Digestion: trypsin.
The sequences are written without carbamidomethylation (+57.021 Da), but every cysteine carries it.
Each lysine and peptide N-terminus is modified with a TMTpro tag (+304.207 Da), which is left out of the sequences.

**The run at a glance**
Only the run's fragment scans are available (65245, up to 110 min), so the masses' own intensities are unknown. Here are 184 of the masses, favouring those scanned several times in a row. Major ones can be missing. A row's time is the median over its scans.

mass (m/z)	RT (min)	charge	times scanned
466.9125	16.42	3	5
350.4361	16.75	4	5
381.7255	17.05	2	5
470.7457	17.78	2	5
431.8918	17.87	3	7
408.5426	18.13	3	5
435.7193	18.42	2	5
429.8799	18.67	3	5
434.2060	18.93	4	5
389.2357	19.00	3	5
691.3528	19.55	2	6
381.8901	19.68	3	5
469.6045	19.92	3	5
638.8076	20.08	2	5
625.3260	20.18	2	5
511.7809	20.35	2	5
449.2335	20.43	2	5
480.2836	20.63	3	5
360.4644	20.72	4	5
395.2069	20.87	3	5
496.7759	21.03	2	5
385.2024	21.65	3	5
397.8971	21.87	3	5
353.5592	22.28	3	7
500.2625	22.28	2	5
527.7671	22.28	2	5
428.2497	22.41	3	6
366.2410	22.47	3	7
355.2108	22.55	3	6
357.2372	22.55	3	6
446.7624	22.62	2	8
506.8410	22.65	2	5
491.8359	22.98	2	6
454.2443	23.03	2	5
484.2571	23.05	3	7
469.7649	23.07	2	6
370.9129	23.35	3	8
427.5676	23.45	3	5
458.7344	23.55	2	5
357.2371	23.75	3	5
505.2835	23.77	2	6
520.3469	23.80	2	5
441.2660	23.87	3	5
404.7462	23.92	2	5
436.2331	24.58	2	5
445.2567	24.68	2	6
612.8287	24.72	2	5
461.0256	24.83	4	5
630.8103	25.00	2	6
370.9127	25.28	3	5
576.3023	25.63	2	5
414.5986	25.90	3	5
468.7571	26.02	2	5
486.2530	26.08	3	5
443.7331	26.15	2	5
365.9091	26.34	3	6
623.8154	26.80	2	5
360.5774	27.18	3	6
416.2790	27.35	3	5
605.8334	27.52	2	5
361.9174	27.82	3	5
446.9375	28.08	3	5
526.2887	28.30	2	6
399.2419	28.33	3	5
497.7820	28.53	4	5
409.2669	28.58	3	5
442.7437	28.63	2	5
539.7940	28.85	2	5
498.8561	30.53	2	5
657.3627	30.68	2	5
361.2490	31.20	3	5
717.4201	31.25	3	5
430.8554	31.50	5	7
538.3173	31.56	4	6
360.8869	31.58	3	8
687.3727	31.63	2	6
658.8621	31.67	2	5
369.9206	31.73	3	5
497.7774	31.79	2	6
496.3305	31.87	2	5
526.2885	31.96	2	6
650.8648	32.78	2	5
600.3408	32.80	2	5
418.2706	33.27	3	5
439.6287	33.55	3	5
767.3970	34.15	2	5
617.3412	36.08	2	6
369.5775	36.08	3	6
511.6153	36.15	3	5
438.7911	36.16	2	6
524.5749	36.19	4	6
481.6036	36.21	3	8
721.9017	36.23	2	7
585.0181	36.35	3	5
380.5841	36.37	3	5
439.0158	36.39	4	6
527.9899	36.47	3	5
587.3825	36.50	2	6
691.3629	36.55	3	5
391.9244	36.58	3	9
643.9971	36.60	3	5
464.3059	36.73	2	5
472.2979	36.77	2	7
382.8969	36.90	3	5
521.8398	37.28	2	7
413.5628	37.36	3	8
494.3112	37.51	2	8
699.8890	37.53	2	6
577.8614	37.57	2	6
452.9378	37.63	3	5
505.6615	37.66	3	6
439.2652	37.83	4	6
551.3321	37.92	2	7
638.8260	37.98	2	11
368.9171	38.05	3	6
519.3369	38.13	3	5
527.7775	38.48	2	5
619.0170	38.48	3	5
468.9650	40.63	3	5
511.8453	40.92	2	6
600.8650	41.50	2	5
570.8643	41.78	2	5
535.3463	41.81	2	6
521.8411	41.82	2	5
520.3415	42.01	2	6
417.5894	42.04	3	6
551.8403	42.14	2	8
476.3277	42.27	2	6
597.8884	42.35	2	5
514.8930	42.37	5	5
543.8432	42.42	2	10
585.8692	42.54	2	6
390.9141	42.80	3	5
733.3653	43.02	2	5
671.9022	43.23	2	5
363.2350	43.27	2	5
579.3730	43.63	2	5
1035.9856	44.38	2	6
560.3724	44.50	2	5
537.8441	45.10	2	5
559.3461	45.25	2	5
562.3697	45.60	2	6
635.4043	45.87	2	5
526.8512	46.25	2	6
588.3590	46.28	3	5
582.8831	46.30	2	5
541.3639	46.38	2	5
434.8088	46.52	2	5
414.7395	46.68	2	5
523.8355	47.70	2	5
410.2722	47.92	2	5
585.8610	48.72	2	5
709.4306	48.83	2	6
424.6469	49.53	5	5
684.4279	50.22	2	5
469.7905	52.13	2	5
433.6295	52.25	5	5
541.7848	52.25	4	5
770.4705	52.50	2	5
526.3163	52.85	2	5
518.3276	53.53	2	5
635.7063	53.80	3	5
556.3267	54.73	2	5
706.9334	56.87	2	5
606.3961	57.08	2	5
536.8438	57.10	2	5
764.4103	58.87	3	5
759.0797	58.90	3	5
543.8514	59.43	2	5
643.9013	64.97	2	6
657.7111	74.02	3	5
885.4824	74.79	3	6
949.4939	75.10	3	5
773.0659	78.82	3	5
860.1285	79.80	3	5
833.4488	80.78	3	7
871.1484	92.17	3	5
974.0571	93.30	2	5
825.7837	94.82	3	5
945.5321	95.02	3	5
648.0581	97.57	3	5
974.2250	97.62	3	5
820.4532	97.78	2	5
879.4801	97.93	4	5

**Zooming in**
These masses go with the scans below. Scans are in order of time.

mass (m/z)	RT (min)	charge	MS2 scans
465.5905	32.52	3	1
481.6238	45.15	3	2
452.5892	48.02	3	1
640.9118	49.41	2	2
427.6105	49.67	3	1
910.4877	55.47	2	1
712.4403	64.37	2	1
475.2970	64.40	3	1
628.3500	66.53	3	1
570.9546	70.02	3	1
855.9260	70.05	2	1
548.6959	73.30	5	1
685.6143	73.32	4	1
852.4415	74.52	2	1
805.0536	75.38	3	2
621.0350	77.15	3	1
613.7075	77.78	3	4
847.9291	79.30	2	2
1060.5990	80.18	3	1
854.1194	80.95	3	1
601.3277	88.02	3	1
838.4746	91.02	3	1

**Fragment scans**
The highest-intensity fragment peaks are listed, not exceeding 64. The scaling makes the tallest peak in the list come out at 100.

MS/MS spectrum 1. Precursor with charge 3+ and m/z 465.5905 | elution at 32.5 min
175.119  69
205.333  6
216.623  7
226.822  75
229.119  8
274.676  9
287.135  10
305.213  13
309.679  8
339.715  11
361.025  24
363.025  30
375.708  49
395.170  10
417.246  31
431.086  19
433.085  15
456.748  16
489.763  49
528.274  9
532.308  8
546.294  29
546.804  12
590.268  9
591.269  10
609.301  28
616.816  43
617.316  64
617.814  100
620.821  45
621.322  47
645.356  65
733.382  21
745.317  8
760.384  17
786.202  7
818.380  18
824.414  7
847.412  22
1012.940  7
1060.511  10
Assignment: SRSDVELER (0.99)
Marked peaks: 175.119 [y1], 274.676 [b2²⁺], 287.135 [y2-NH3], 305.213 [tag ion], 309.679 [b3-NH3²⁺], 375.708 [b4²⁺], 417.246 [y3], 489.763 [b6²⁺], 528.274 [y4-H2O], 546.294 [y4], 645.356 [y5], 733.382 [b4-NH3], 760.384 [y6], 847.412 [y7]

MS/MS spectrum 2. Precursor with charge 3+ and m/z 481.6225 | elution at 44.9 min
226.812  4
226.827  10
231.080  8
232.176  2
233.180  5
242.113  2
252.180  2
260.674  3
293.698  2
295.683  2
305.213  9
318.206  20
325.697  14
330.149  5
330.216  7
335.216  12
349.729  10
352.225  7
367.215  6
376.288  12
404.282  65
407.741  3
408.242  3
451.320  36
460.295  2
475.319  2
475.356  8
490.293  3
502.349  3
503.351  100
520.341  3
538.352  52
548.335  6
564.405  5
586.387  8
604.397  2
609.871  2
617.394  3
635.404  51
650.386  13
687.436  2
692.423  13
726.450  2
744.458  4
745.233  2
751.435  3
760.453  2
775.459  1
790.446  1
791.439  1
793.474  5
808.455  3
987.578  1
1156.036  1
Assignment: VVM(+15.99)TGPSK (0.99)
Marked peaks: 242.113 [int(GPS)], 260.674 [y2-H2O²⁺], 305.213 [tag ion], 318.206 [y3²⁺], 376.288 [a1], 404.282 [b1], 451.320 [y1], 475.356 [a2], 503.351 [b2], 520.341 [y2-H2O], 538.352 [y2], 586.387 [b3-CH4SO], 617.394 [y3-H2O], 635.404 [y3], 650.386 [b3], 687.436 [b4-CH4SO], 692.423 [y4], 744.458 [b5-CH4SO], 751.435 [b4], 775.459 [y5-H2O], 790.446 [b5-H2O], 793.474 [y5], 808.455 [b5]

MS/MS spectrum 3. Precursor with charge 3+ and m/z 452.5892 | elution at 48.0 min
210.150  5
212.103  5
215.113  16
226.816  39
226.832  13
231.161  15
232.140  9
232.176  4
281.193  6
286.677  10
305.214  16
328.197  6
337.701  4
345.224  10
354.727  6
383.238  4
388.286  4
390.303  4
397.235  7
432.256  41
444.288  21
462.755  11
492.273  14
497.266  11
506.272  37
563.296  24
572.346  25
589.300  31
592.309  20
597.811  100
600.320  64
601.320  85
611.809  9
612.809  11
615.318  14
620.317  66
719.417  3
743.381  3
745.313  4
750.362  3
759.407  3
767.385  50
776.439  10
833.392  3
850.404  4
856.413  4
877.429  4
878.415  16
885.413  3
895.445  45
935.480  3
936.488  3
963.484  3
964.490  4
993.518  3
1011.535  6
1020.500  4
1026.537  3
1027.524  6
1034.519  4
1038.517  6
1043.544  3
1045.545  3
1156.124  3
Assignment: RQFGMSIGR (0.99)
Marked peaks: 215.113 [y2-NH3], 231.161 [b1²⁺], 232.140 [y2], 286.677 [b2-NH3²⁺], 305.214 [tag ion], 328.197 [y3-NH3], 345.224 [y3], 397.235 [b4²⁺], 432.256 [y4], 462.755 [b5²⁺], 497.266 [b6-H2O²⁺], 506.272 [b6²⁺], 563.296 [y5], 572.346 [b2-NH3], 620.317 [y6], 719.417 [b3-NH3], 750.362 [y7-NH3], 767.385 [y7], 776.439 [b4-NH3], 877.429 [y8-H2O], 878.415 [y8-NH3], 895.445 [y8], 993.518 [b6-H2O], 1011.535 [b6]

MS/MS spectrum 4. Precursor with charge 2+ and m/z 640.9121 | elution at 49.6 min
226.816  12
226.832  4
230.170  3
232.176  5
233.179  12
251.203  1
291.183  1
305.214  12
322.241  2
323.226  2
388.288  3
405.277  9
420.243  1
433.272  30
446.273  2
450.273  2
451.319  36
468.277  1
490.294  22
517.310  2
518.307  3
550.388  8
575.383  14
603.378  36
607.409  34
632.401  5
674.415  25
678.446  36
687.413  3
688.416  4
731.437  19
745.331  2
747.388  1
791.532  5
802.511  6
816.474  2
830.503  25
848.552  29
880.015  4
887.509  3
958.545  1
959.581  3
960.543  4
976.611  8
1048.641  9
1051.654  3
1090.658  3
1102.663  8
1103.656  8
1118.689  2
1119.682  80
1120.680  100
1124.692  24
Assignment: QGIAGVK (0.99)
Marked peaks: 305.214 [tag ion], 405.277 [a1], 433.272 [b1], 451.319 [y1], 490.294 [b2], 550.388 [y2], 575.383 [a3], 603.378 [b3], 607.409 [y3], 632.401 [precursor-NH3²⁺], 674.415 [b4], 678.446 [y4], 731.437 [b5], 791.532 [y5], 802.511 [a6], 830.503 [b6], 848.552 [y6]

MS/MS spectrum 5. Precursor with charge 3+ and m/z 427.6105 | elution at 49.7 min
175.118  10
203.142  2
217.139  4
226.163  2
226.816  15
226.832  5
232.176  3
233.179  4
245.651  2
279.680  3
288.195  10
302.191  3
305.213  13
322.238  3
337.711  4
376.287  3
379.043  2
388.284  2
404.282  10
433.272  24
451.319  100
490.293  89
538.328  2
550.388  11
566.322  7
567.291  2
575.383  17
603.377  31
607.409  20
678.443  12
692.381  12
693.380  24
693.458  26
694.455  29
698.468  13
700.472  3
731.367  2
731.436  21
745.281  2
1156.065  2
Same neutral mass as scan 4, at another charge and at about the same time. Shared peaks include scan 4's b1, b2, b3, b5, y1, y2, y3 and y4.
Assignment: QGIAGVK (0.99)
Marked peaks: 226.163 [y1²⁺], 305.213 [tag ion], 433.272 [b1], 451.319 [y1], 490.293 [b2], 550.388 [y2], 575.383 [a3], 603.377 [b3], 607.409 [y3], 678.443 [y4], 731.436 [b5]

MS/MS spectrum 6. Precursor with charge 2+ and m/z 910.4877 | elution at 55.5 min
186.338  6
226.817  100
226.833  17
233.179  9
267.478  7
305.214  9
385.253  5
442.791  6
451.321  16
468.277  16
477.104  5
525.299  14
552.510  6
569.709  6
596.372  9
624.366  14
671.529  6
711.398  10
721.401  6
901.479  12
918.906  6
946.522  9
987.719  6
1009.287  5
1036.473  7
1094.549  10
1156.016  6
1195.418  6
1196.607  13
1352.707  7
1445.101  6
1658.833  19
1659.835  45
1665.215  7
Assignment: YGVSYGYSTSK (0.99)
Marked peaks: 305.214 [tag ion], 451.321 [y1], 468.277 [b1], 525.299 [b2], 596.372 [a3], 624.366 [b3], 711.398 [b4], 901.479 [precursor-H2O²⁺], 946.522 [y6], 1094.549 [b7], 1196.607 [y8], 1352.707 [y10]

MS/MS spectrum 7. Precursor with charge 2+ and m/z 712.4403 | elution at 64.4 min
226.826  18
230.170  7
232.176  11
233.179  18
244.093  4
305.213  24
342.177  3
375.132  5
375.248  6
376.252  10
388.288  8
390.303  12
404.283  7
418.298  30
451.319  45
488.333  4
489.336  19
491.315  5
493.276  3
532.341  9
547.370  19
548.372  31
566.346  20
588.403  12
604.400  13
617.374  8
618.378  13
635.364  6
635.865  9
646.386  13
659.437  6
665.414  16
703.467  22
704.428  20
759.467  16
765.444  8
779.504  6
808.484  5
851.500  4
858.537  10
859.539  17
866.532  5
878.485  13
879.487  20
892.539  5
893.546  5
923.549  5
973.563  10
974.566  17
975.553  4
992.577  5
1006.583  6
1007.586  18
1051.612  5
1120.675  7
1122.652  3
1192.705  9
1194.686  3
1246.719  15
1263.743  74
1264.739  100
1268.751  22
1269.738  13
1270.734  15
Assignment: LNNLVDK (0.99)
Marked peaks: 305.213 [tag ion], 342.177 [int(NNL)], 390.303 [a1], 418.298 [b1], 451.319 [y1], 532.341 [b2], 566.346 [y2], 646.386 [b3], 665.414 [y3], 759.467 [b4], 858.537 [b5], 892.539 [y5], 893.546 [y5+i], 973.563 [b6], 1006.583 [y6]

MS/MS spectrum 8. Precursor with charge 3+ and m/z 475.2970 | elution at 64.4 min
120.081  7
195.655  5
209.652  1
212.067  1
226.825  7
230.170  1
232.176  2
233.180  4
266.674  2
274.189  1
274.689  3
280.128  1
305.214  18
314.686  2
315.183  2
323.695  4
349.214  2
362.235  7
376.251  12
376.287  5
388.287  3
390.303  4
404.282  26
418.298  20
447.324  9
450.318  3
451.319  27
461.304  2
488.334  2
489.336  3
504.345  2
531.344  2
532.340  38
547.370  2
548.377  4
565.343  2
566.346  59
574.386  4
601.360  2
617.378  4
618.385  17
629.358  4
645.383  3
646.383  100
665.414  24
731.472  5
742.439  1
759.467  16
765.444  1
The same neutral mass as scan 7, in a different charge state and at about the same time. The peaks in common include scan 7's b1, b2, b3, b4, y1, y2 and y3.
Assignment: LNNLVDK (0.99)
Marked peaks: 305.214 [tag ion], 390.303 [a1], 418.298 [b1], 451.319 [y1], 504.345 [a2], 532.340 [b2], 566.346 [y2], 618.385 [a3], 629.358 [b3-NH3], 646.383 [b3], 665.414 [y3], 731.472 [a4], 742.439 [b4-NH3], 759.467 [b4]

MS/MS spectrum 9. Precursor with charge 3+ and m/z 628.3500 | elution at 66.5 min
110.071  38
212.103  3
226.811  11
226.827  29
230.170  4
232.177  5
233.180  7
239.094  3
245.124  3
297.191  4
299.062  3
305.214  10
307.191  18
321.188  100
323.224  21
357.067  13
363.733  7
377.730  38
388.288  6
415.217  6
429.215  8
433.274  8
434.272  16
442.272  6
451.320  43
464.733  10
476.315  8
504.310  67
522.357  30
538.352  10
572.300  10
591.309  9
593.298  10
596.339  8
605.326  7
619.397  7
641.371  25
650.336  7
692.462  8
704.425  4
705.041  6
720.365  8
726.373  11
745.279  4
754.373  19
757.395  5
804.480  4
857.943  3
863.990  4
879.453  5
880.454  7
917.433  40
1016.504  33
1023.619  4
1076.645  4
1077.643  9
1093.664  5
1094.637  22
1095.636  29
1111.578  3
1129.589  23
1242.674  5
Assignment: AGAHLIVYYTEVSR (0.99)
Marked peaks: 110.071 [imm H], 245.124 [y2-NH3], 305.214 [tag ion], 321.188 [b4²⁺], 377.730 [b5²⁺], 433.274 [b2], 434.272 [b6²⁺], 476.315 [a3], 504.310 [b3], 591.309 [y5], 641.371 [b4], 754.373 [y6], 917.433 [y7], 1016.504 [y8], 1111.578 [y9-H2O], 1129.589 [y9], 1242.674 [y10]

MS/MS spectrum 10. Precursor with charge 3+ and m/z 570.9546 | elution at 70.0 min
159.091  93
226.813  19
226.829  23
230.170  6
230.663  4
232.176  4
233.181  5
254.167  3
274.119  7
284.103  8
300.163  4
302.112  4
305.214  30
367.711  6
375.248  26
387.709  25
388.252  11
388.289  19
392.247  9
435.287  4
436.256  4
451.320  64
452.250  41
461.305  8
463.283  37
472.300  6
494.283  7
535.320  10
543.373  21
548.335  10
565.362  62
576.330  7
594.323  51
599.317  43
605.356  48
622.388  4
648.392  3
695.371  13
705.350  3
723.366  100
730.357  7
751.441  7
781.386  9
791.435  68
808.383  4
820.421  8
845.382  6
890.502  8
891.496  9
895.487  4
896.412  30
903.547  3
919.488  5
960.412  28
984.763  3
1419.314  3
Assignment: M(+15.99)FMDDWNK (0.99)
Marked peaks: 159.091 [imm W], 305.214 [tag ion], 367.711 [y3-NH3²⁺], 451.320 [y1], 452.250 [b1], 535.320 [b2-CH4SO], 548.335 [y2-NH3], 565.362 [y2], 599.317 [b2], 730.357 [b3], 751.441 [y3], 781.386 [b4-CH4SO], 845.382 [b4], 896.412 [b5-CH4SO], 960.412 [b5]

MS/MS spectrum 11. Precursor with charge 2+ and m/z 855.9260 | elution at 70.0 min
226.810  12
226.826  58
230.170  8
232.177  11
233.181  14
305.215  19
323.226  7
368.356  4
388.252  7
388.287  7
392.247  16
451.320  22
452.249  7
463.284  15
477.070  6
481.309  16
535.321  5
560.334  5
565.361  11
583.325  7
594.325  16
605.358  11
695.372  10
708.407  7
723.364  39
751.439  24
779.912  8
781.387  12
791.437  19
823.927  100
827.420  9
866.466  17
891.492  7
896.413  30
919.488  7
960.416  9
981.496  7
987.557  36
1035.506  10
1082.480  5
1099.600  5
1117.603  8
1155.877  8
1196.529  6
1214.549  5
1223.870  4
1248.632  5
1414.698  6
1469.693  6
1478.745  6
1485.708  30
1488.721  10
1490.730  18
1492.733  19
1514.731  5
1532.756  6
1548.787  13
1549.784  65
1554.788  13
The same neutral mass as scan 10, in a different charge state and at about the same time. Shared peaks include that scan's b1, b5, y1, y2 and y3.
Assignment: M(+15.99)FMDDWNK (0.55) / MFM(+15.99)DDWNK (0.35)
Marked peaks for the leading candidate: 305.215 [tag ion], 451.320 [y1], 452.249 [b1], 535.321 [b2-CH4SO], 565.361 [y2], 751.439 [y3], 781.387 [b4-CH4SO], 823.927 [precursor-CH4SO²⁺], 866.466 [y4], 896.413 [b5-CH4SO], 960.416 [b5], 981.496 [y5], 1196.529 [b7-CH4SO]

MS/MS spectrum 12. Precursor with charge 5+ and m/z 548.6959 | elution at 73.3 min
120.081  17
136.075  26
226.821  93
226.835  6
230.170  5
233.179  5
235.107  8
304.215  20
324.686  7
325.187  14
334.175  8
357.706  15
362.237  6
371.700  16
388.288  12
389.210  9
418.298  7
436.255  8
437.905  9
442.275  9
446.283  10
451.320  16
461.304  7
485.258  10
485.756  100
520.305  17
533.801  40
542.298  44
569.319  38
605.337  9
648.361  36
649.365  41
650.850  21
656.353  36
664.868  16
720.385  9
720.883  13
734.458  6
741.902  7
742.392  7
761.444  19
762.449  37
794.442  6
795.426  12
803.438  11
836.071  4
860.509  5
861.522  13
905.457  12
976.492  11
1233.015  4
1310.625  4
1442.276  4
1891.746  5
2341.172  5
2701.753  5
Assignment: HYHLDLLDQYAGTWDKR (0.99)
Marked peaks: 136.075 [imm Y], 235.107 [int(YA)], 304.215 [y2²⁺], 371.700 [b3²⁺], 437.905 [b8³⁺], 442.275 [b1], 485.756 [b5²⁺], 533.801 [y6²⁺], 542.298 [b6²⁺], 569.319 [y7²⁺], 605.337 [b2], 650.850 [y8²⁺], 656.353 [b8²⁺], 720.385 [b9²⁺], 720.883 [b9²⁺+i], 742.392 [b3]

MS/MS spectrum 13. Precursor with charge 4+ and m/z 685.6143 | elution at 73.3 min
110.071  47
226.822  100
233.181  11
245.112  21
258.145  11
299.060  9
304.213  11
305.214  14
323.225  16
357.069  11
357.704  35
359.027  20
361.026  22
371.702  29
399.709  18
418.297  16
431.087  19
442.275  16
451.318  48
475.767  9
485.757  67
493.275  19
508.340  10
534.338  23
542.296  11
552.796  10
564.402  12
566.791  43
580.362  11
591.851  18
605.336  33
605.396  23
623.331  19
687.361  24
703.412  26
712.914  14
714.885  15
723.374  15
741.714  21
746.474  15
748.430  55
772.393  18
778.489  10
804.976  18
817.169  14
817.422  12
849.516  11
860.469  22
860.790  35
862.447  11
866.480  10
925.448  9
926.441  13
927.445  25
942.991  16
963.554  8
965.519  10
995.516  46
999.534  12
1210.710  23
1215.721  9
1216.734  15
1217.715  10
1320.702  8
The same neutral mass as scan 12, at another charge and at about the same time. The peaks in common include scan 12's b1, b2, b3²⁺, b5²⁺, b6²⁺ and y2²⁺.
Assignment: HYHLDLLDQYAGTWDKR (0.98)
Marked peaks: 110.071 [imm H], 304.213 [y2²⁺], 305.214 [tag ion], 371.702 [b3²⁺], 442.275 [b1], 485.757 [b5²⁺], 542.296 [b6²⁺], 605.336 [b2], 714.885 [y9²⁺], 772.393 [y10²⁺], 942.991 [y13²⁺], 999.534 [y14²⁺]

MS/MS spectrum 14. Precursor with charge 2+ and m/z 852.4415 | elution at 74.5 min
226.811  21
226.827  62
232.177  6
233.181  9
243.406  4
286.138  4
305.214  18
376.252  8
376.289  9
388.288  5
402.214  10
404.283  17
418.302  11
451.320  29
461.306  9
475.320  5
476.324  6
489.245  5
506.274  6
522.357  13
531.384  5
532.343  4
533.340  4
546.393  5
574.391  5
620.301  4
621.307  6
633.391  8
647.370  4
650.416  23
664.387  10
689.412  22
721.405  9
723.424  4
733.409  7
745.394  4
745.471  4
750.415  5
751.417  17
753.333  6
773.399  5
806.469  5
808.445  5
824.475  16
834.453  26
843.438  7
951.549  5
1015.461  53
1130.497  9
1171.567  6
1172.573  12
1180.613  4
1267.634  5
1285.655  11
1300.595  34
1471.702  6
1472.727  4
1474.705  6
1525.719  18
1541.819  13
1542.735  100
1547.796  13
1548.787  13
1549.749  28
Assignment: VGLDYVSCSPFR (0.99)
Marked peaks: 286.138 [int(GLD)], 305.214 [tag ion], 376.289 [a1], 402.214 [y3-NH3], 404.283 [b1], 461.306 [b2], 489.245 [y4-NH3], 506.274 [y4], 546.393 [a3], 574.391 [b3], 689.412 [b4], 753.333 [y6], 843.438 [precursor-H2O²⁺], 951.549 [b6], 1015.461 [y8], 1130.497 [y9], 1180.613 [b8-H2O], 1267.634 [b9-H2O], 1285.655 [b9], 1300.595 [y11]

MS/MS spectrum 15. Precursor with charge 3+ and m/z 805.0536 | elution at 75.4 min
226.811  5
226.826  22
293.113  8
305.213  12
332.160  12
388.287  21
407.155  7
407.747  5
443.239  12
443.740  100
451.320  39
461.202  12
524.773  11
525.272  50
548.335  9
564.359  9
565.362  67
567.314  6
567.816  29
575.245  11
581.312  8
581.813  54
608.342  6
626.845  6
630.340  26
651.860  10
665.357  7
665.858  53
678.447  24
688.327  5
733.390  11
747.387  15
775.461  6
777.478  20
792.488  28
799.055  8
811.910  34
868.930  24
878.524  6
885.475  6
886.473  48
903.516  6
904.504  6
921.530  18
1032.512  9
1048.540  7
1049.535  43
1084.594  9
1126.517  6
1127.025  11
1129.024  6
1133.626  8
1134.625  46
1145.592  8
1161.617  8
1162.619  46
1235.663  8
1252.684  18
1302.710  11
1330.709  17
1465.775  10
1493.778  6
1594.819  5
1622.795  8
Assignment: no confident match
Seems to contain ions of: RYFDYIPAYENLNK, 3+, precursor 805.44. Ions: 451.320 [y1], 565.362 [y2], 678.447 [y3], 792.488 [y4], 886.473 [b4], 921.530 [y5], 1049.535 [b5], 1084.594 [y6], 1162.619 [b6], 1252.684 [y8], 1330.709 [b8], 1493.778 [b9]

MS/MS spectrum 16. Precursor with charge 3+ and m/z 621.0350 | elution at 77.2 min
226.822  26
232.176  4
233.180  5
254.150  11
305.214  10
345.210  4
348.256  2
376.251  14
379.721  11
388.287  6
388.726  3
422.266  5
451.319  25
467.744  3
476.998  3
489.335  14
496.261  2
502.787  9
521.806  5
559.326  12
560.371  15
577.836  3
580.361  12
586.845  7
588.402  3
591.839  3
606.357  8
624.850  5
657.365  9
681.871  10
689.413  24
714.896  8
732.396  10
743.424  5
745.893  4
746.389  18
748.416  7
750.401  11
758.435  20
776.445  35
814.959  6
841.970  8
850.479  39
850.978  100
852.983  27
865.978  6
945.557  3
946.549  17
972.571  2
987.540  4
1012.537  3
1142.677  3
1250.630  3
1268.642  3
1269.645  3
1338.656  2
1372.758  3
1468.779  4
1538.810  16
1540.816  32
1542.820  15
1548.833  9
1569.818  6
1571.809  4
Assignment: ALAESIGITVEK plus a sodium ion in place of a proton (+21.982 Da), site not determined (0.90)
Marked peaks: 305.214 [tag ion], 348.256 [a1], 376.251 [b1], 451.319 [y1], 489.335 [b2], 560.371 [b3], 577.836 [y8-H2O²⁺], 586.845 [y8²⁺], 689.413 [b4], 743.424 [y11²⁺], 758.435 [b5-H2O], 776.445 [b5], 946.549 [b7], 972.571 [y6], 1142.677 [b9-H2O], 1372.758 [y10]

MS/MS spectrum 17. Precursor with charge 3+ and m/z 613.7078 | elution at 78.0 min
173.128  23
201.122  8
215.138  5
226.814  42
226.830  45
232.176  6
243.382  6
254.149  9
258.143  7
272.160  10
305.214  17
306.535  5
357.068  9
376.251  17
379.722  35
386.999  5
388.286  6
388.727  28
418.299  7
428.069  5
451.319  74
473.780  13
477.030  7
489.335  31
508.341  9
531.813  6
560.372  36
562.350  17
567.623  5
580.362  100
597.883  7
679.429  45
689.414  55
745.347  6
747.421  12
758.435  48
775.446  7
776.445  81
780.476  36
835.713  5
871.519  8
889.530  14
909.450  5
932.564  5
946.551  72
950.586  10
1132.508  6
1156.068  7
Relative to scan 16, the neutral mass is about 21.98 Da lighter. The peaks in common include that scan's b1, b2, b3, b4, b5, b7 and y1. Shifted by that mass: scan 16's y6 to 950.586.
Assignment: ALAESIGITVEK (0.99)
Marked peaks: 173.128 [int(SI-CO)], 201.122 [int(SI)], 215.138 [int(IT)], 254.149 [int(GIT-H2O)], 258.143 [int(SIG)], 272.160 [int(GIT)], 305.214 [tag ion], 376.251 [b1], 451.319 [y1], 489.335 [b2], 560.372 [b3], 562.350 [y2-H2O], 580.362 [y2], 679.429 [y3], 689.414 [b4], 758.435 [b5-H2O], 776.445 [b5], 780.476 [y4], 871.519 [b6-H2O], 889.530 [b6], 932.564 [y6-H2O], 946.551 [b7], 950.586 [y6]

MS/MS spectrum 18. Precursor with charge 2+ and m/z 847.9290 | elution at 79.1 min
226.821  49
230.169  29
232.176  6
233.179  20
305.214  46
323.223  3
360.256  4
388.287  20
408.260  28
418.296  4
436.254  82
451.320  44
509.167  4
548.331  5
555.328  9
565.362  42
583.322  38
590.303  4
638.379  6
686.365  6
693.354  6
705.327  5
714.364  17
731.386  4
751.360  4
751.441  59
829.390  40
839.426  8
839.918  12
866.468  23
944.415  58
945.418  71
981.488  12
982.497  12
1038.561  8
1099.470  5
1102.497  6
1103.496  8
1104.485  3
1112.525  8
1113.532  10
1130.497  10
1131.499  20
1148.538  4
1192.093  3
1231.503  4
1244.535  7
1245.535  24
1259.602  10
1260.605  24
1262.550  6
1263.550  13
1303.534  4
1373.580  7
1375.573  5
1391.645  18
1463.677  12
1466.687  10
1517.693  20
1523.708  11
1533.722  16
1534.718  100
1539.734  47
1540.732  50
Relative to scan 10, this peptide measures about 16.00 Da lighter. Recurring here: that scan's y1, y2 and y3. Moved by the same mass: that scan's b1 to 436.254, b2 to 583.322, b3 to 714.364, b4 to 829.390, b5 to 944.415.
Assignment: MFMDDWNK (0.99)
Marked peaks: 305.214 [tag ion], 408.260 [a1], 436.254 [b1], 451.320 [y1], 509.167 [int(FMDD)], 548.331 [y2-NH3], 555.328 [a2], 565.362 [y2], 583.322 [b2], 686.365 [a3], 714.364 [b3], 751.441 [y3], 829.390 [b4], 866.468 [y4], 944.415 [b5], 981.488 [y5], 982.497 [y5+i], 1102.497 [a6], 1103.496 [a6+i], 1112.525 [y6], 1113.532 [y6+i], 1130.497 [b6], 1244.535 [b7], 1259.602 [y7]

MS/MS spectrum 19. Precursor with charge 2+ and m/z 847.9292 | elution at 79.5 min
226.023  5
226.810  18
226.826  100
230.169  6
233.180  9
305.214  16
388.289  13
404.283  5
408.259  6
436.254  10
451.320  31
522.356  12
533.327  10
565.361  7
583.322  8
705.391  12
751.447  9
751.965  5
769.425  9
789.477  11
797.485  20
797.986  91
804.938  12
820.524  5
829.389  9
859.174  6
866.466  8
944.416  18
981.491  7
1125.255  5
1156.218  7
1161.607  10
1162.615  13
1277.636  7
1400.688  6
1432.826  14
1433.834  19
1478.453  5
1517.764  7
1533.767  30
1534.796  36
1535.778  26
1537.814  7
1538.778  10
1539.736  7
The same precursor as scan 18 and at about the same time. Recurring here: that scan's b2, b4, b5, y1, y2, y3, y4 and y5.
Assignment: MFMDDWNK (0.99)
Marked peaks: 305.214 [tag ion], 408.259 [a1], 436.254 [b1], 451.320 [y1], 565.361 [y2], 583.322 [b2], 751.447 [y3], 829.389 [b4], 866.466 [y4], 944.416 [b5], 981.491 [y5]

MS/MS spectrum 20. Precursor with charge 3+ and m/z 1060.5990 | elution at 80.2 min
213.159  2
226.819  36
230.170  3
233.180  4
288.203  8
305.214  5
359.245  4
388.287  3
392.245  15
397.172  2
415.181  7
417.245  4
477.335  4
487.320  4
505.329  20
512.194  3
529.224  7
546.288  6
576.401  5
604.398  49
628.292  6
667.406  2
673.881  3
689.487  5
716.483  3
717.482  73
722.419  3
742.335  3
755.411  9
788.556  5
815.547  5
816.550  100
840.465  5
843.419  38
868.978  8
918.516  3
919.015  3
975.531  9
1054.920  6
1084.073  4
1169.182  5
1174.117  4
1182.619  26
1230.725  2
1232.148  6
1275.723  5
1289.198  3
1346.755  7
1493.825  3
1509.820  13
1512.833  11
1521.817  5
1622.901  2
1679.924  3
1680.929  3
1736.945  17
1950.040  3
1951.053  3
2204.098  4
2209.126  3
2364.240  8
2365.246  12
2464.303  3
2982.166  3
Assignment: SIVLVPTTDNVGGIYAKPAEEELR (0.99)
Marked peaks: 213.159 [int(IV)], 288.203 [y2], 305.214 [tag ion], 392.245 [b1], 415.181 [int(PTTD)], 417.245 [y3], 477.335 [a2], 487.320 [b2-H2O], 505.329 [b2], 529.224 [int(PTTDN)], 546.288 [y4], 576.401 [a3], 604.398 [b3], 628.292 [int(PTTDNV)], 667.406 [int(YAK)], 673.881 [y9²⁺], 689.487 [a4], 717.482 [b4], 755.411 [y10²⁺], 788.556 [a5], 816.550 [b5], 840.465 [y12²⁺], 843.419 [y7], 868.978 [y13²⁺], 918.516 [y14²⁺], 919.015 [y14²⁺+i], 975.531 [y15²⁺], 1054.920 [precursor-NH3³⁺], 1169.182 [b17²⁺], 1182.619 [y19²⁺], 1230.725 [b9], 1232.148 [y20²⁺], 1275.723 [y8], 1346.755 [y9], 1509.820 [y10], 1622.901 [y11], 1679.924 [y12], 1680.929 [y12+i], 1736.945 [y13], 1950.040 [y15], 1951.053 [y15+i], 2364.240 [y19], 2365.246 [y19+i]

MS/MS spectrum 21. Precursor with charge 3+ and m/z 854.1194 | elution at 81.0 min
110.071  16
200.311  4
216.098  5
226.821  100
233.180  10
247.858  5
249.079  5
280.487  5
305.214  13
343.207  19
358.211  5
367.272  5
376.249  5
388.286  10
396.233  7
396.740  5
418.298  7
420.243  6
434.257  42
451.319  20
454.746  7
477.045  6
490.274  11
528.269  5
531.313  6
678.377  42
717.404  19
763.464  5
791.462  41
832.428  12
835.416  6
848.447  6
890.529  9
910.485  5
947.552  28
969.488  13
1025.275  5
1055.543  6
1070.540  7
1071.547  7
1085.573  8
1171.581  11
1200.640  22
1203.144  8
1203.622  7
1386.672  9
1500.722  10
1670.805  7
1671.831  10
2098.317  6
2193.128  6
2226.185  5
Assignment: EPFLVGINTNTTHDNLFPAR (0.99)
Marked peaks: 110.071 [imm H], 216.098 [int(NT)], 305.214 [tag ion], 343.207 [y3], 358.211 [int(PFL)], 434.257 [b1], 490.274 [y4], 531.313 [b2], 678.377 [b3], 717.404 [y6], 763.464 [a4], 791.462 [b4], 832.428 [y7], 848.447 [precursor-NH3³⁺], 890.529 [b5], 947.552 [b6], 969.488 [y8], 1055.543 [y19-NH3²⁺], 1070.540 [y9], 1071.547 [y9+i], 1171.581 [y10], 1386.672 [y12], 1500.722 [y13], 1670.805 [y15]

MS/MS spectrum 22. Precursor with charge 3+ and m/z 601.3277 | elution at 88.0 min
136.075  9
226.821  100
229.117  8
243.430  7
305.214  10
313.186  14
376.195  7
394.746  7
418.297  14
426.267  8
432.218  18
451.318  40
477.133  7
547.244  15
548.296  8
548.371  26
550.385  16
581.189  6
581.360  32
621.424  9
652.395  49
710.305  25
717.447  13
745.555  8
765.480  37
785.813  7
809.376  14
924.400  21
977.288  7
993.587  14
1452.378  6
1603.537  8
Assignment: IYALLDVYDQER (0.99)
Marked peaks: 136.075 [imm Y], 229.117 [int(LD)], 305.214 [tag ion], 418.297 [b1], 432.218 [y3], 547.244 [y4], 581.360 [b2], 652.395 [b3], 710.305 [y5], 765.480 [b4], 809.376 [y6], 924.400 [y7], 993.587 [b6]

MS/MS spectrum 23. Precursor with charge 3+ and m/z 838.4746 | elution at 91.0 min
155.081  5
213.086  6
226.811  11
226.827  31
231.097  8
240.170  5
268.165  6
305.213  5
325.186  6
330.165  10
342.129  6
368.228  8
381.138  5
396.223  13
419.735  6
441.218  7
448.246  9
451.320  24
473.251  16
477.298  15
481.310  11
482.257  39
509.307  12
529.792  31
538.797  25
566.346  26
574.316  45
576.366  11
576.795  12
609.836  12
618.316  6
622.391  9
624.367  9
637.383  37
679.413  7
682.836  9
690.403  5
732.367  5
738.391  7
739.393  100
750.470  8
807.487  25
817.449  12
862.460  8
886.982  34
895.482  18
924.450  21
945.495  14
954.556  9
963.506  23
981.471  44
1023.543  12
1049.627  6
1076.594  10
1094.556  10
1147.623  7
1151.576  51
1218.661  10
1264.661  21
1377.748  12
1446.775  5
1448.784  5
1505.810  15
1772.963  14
Assignment: SIAGGGDTLAAIDLFGIADK (0.99)
Marked peaks: 305.213 [tag ion], 330.165 [int(DTL)], 451.320 [y1], 566.346 [y2], 576.366 [b3], 637.383 [y3], 690.403 [b5], 750.470 [y4], 807.487 [y5], 862.460 [b7], 945.495 [b8-H2O], 954.556 [y6], 963.506 [b8], 1049.627 [y7-H2O], 1076.594 [b9], 1147.623 [b10], 1218.661 [b11], 1446.775 [b13]

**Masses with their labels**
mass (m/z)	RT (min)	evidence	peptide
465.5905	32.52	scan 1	SRSDVELER
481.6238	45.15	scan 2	VVM(+15.99)TGPSK
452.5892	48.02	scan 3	RQFGMSIGR
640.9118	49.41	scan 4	QGIAGVK
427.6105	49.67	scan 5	QGIAGVK
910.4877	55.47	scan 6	YGVSYGYSTSK
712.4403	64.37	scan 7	LNNLVDK
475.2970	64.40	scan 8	LNNLVDK
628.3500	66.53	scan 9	AGAHLIVYYTEVSR
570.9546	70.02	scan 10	M(+15.99)FMDDWNK
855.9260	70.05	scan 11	M(+15.99)FMDDWNK (site uncertain)
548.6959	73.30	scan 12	HYHLDLLDQYAGTWDKR
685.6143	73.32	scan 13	HYHLDLLDQYAGTWDKR
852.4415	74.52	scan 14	VGLDYVSCSPFR
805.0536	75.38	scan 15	not assigned
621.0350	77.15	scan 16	ALAESIGITVEK with a sodium ion in place of a proton (+21.982 Da); the site is not settled
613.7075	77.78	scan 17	ALAESIGITVEK
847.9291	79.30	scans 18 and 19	MFMDDWNK
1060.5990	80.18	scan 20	SIVLVPTTDNVGGIYAKPAEEELR
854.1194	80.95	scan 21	EPFLVGINTNTTHDNLFPAR
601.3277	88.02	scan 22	IYALLDVYDQER
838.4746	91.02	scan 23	SIAGGGDTLAAIDLFGIADK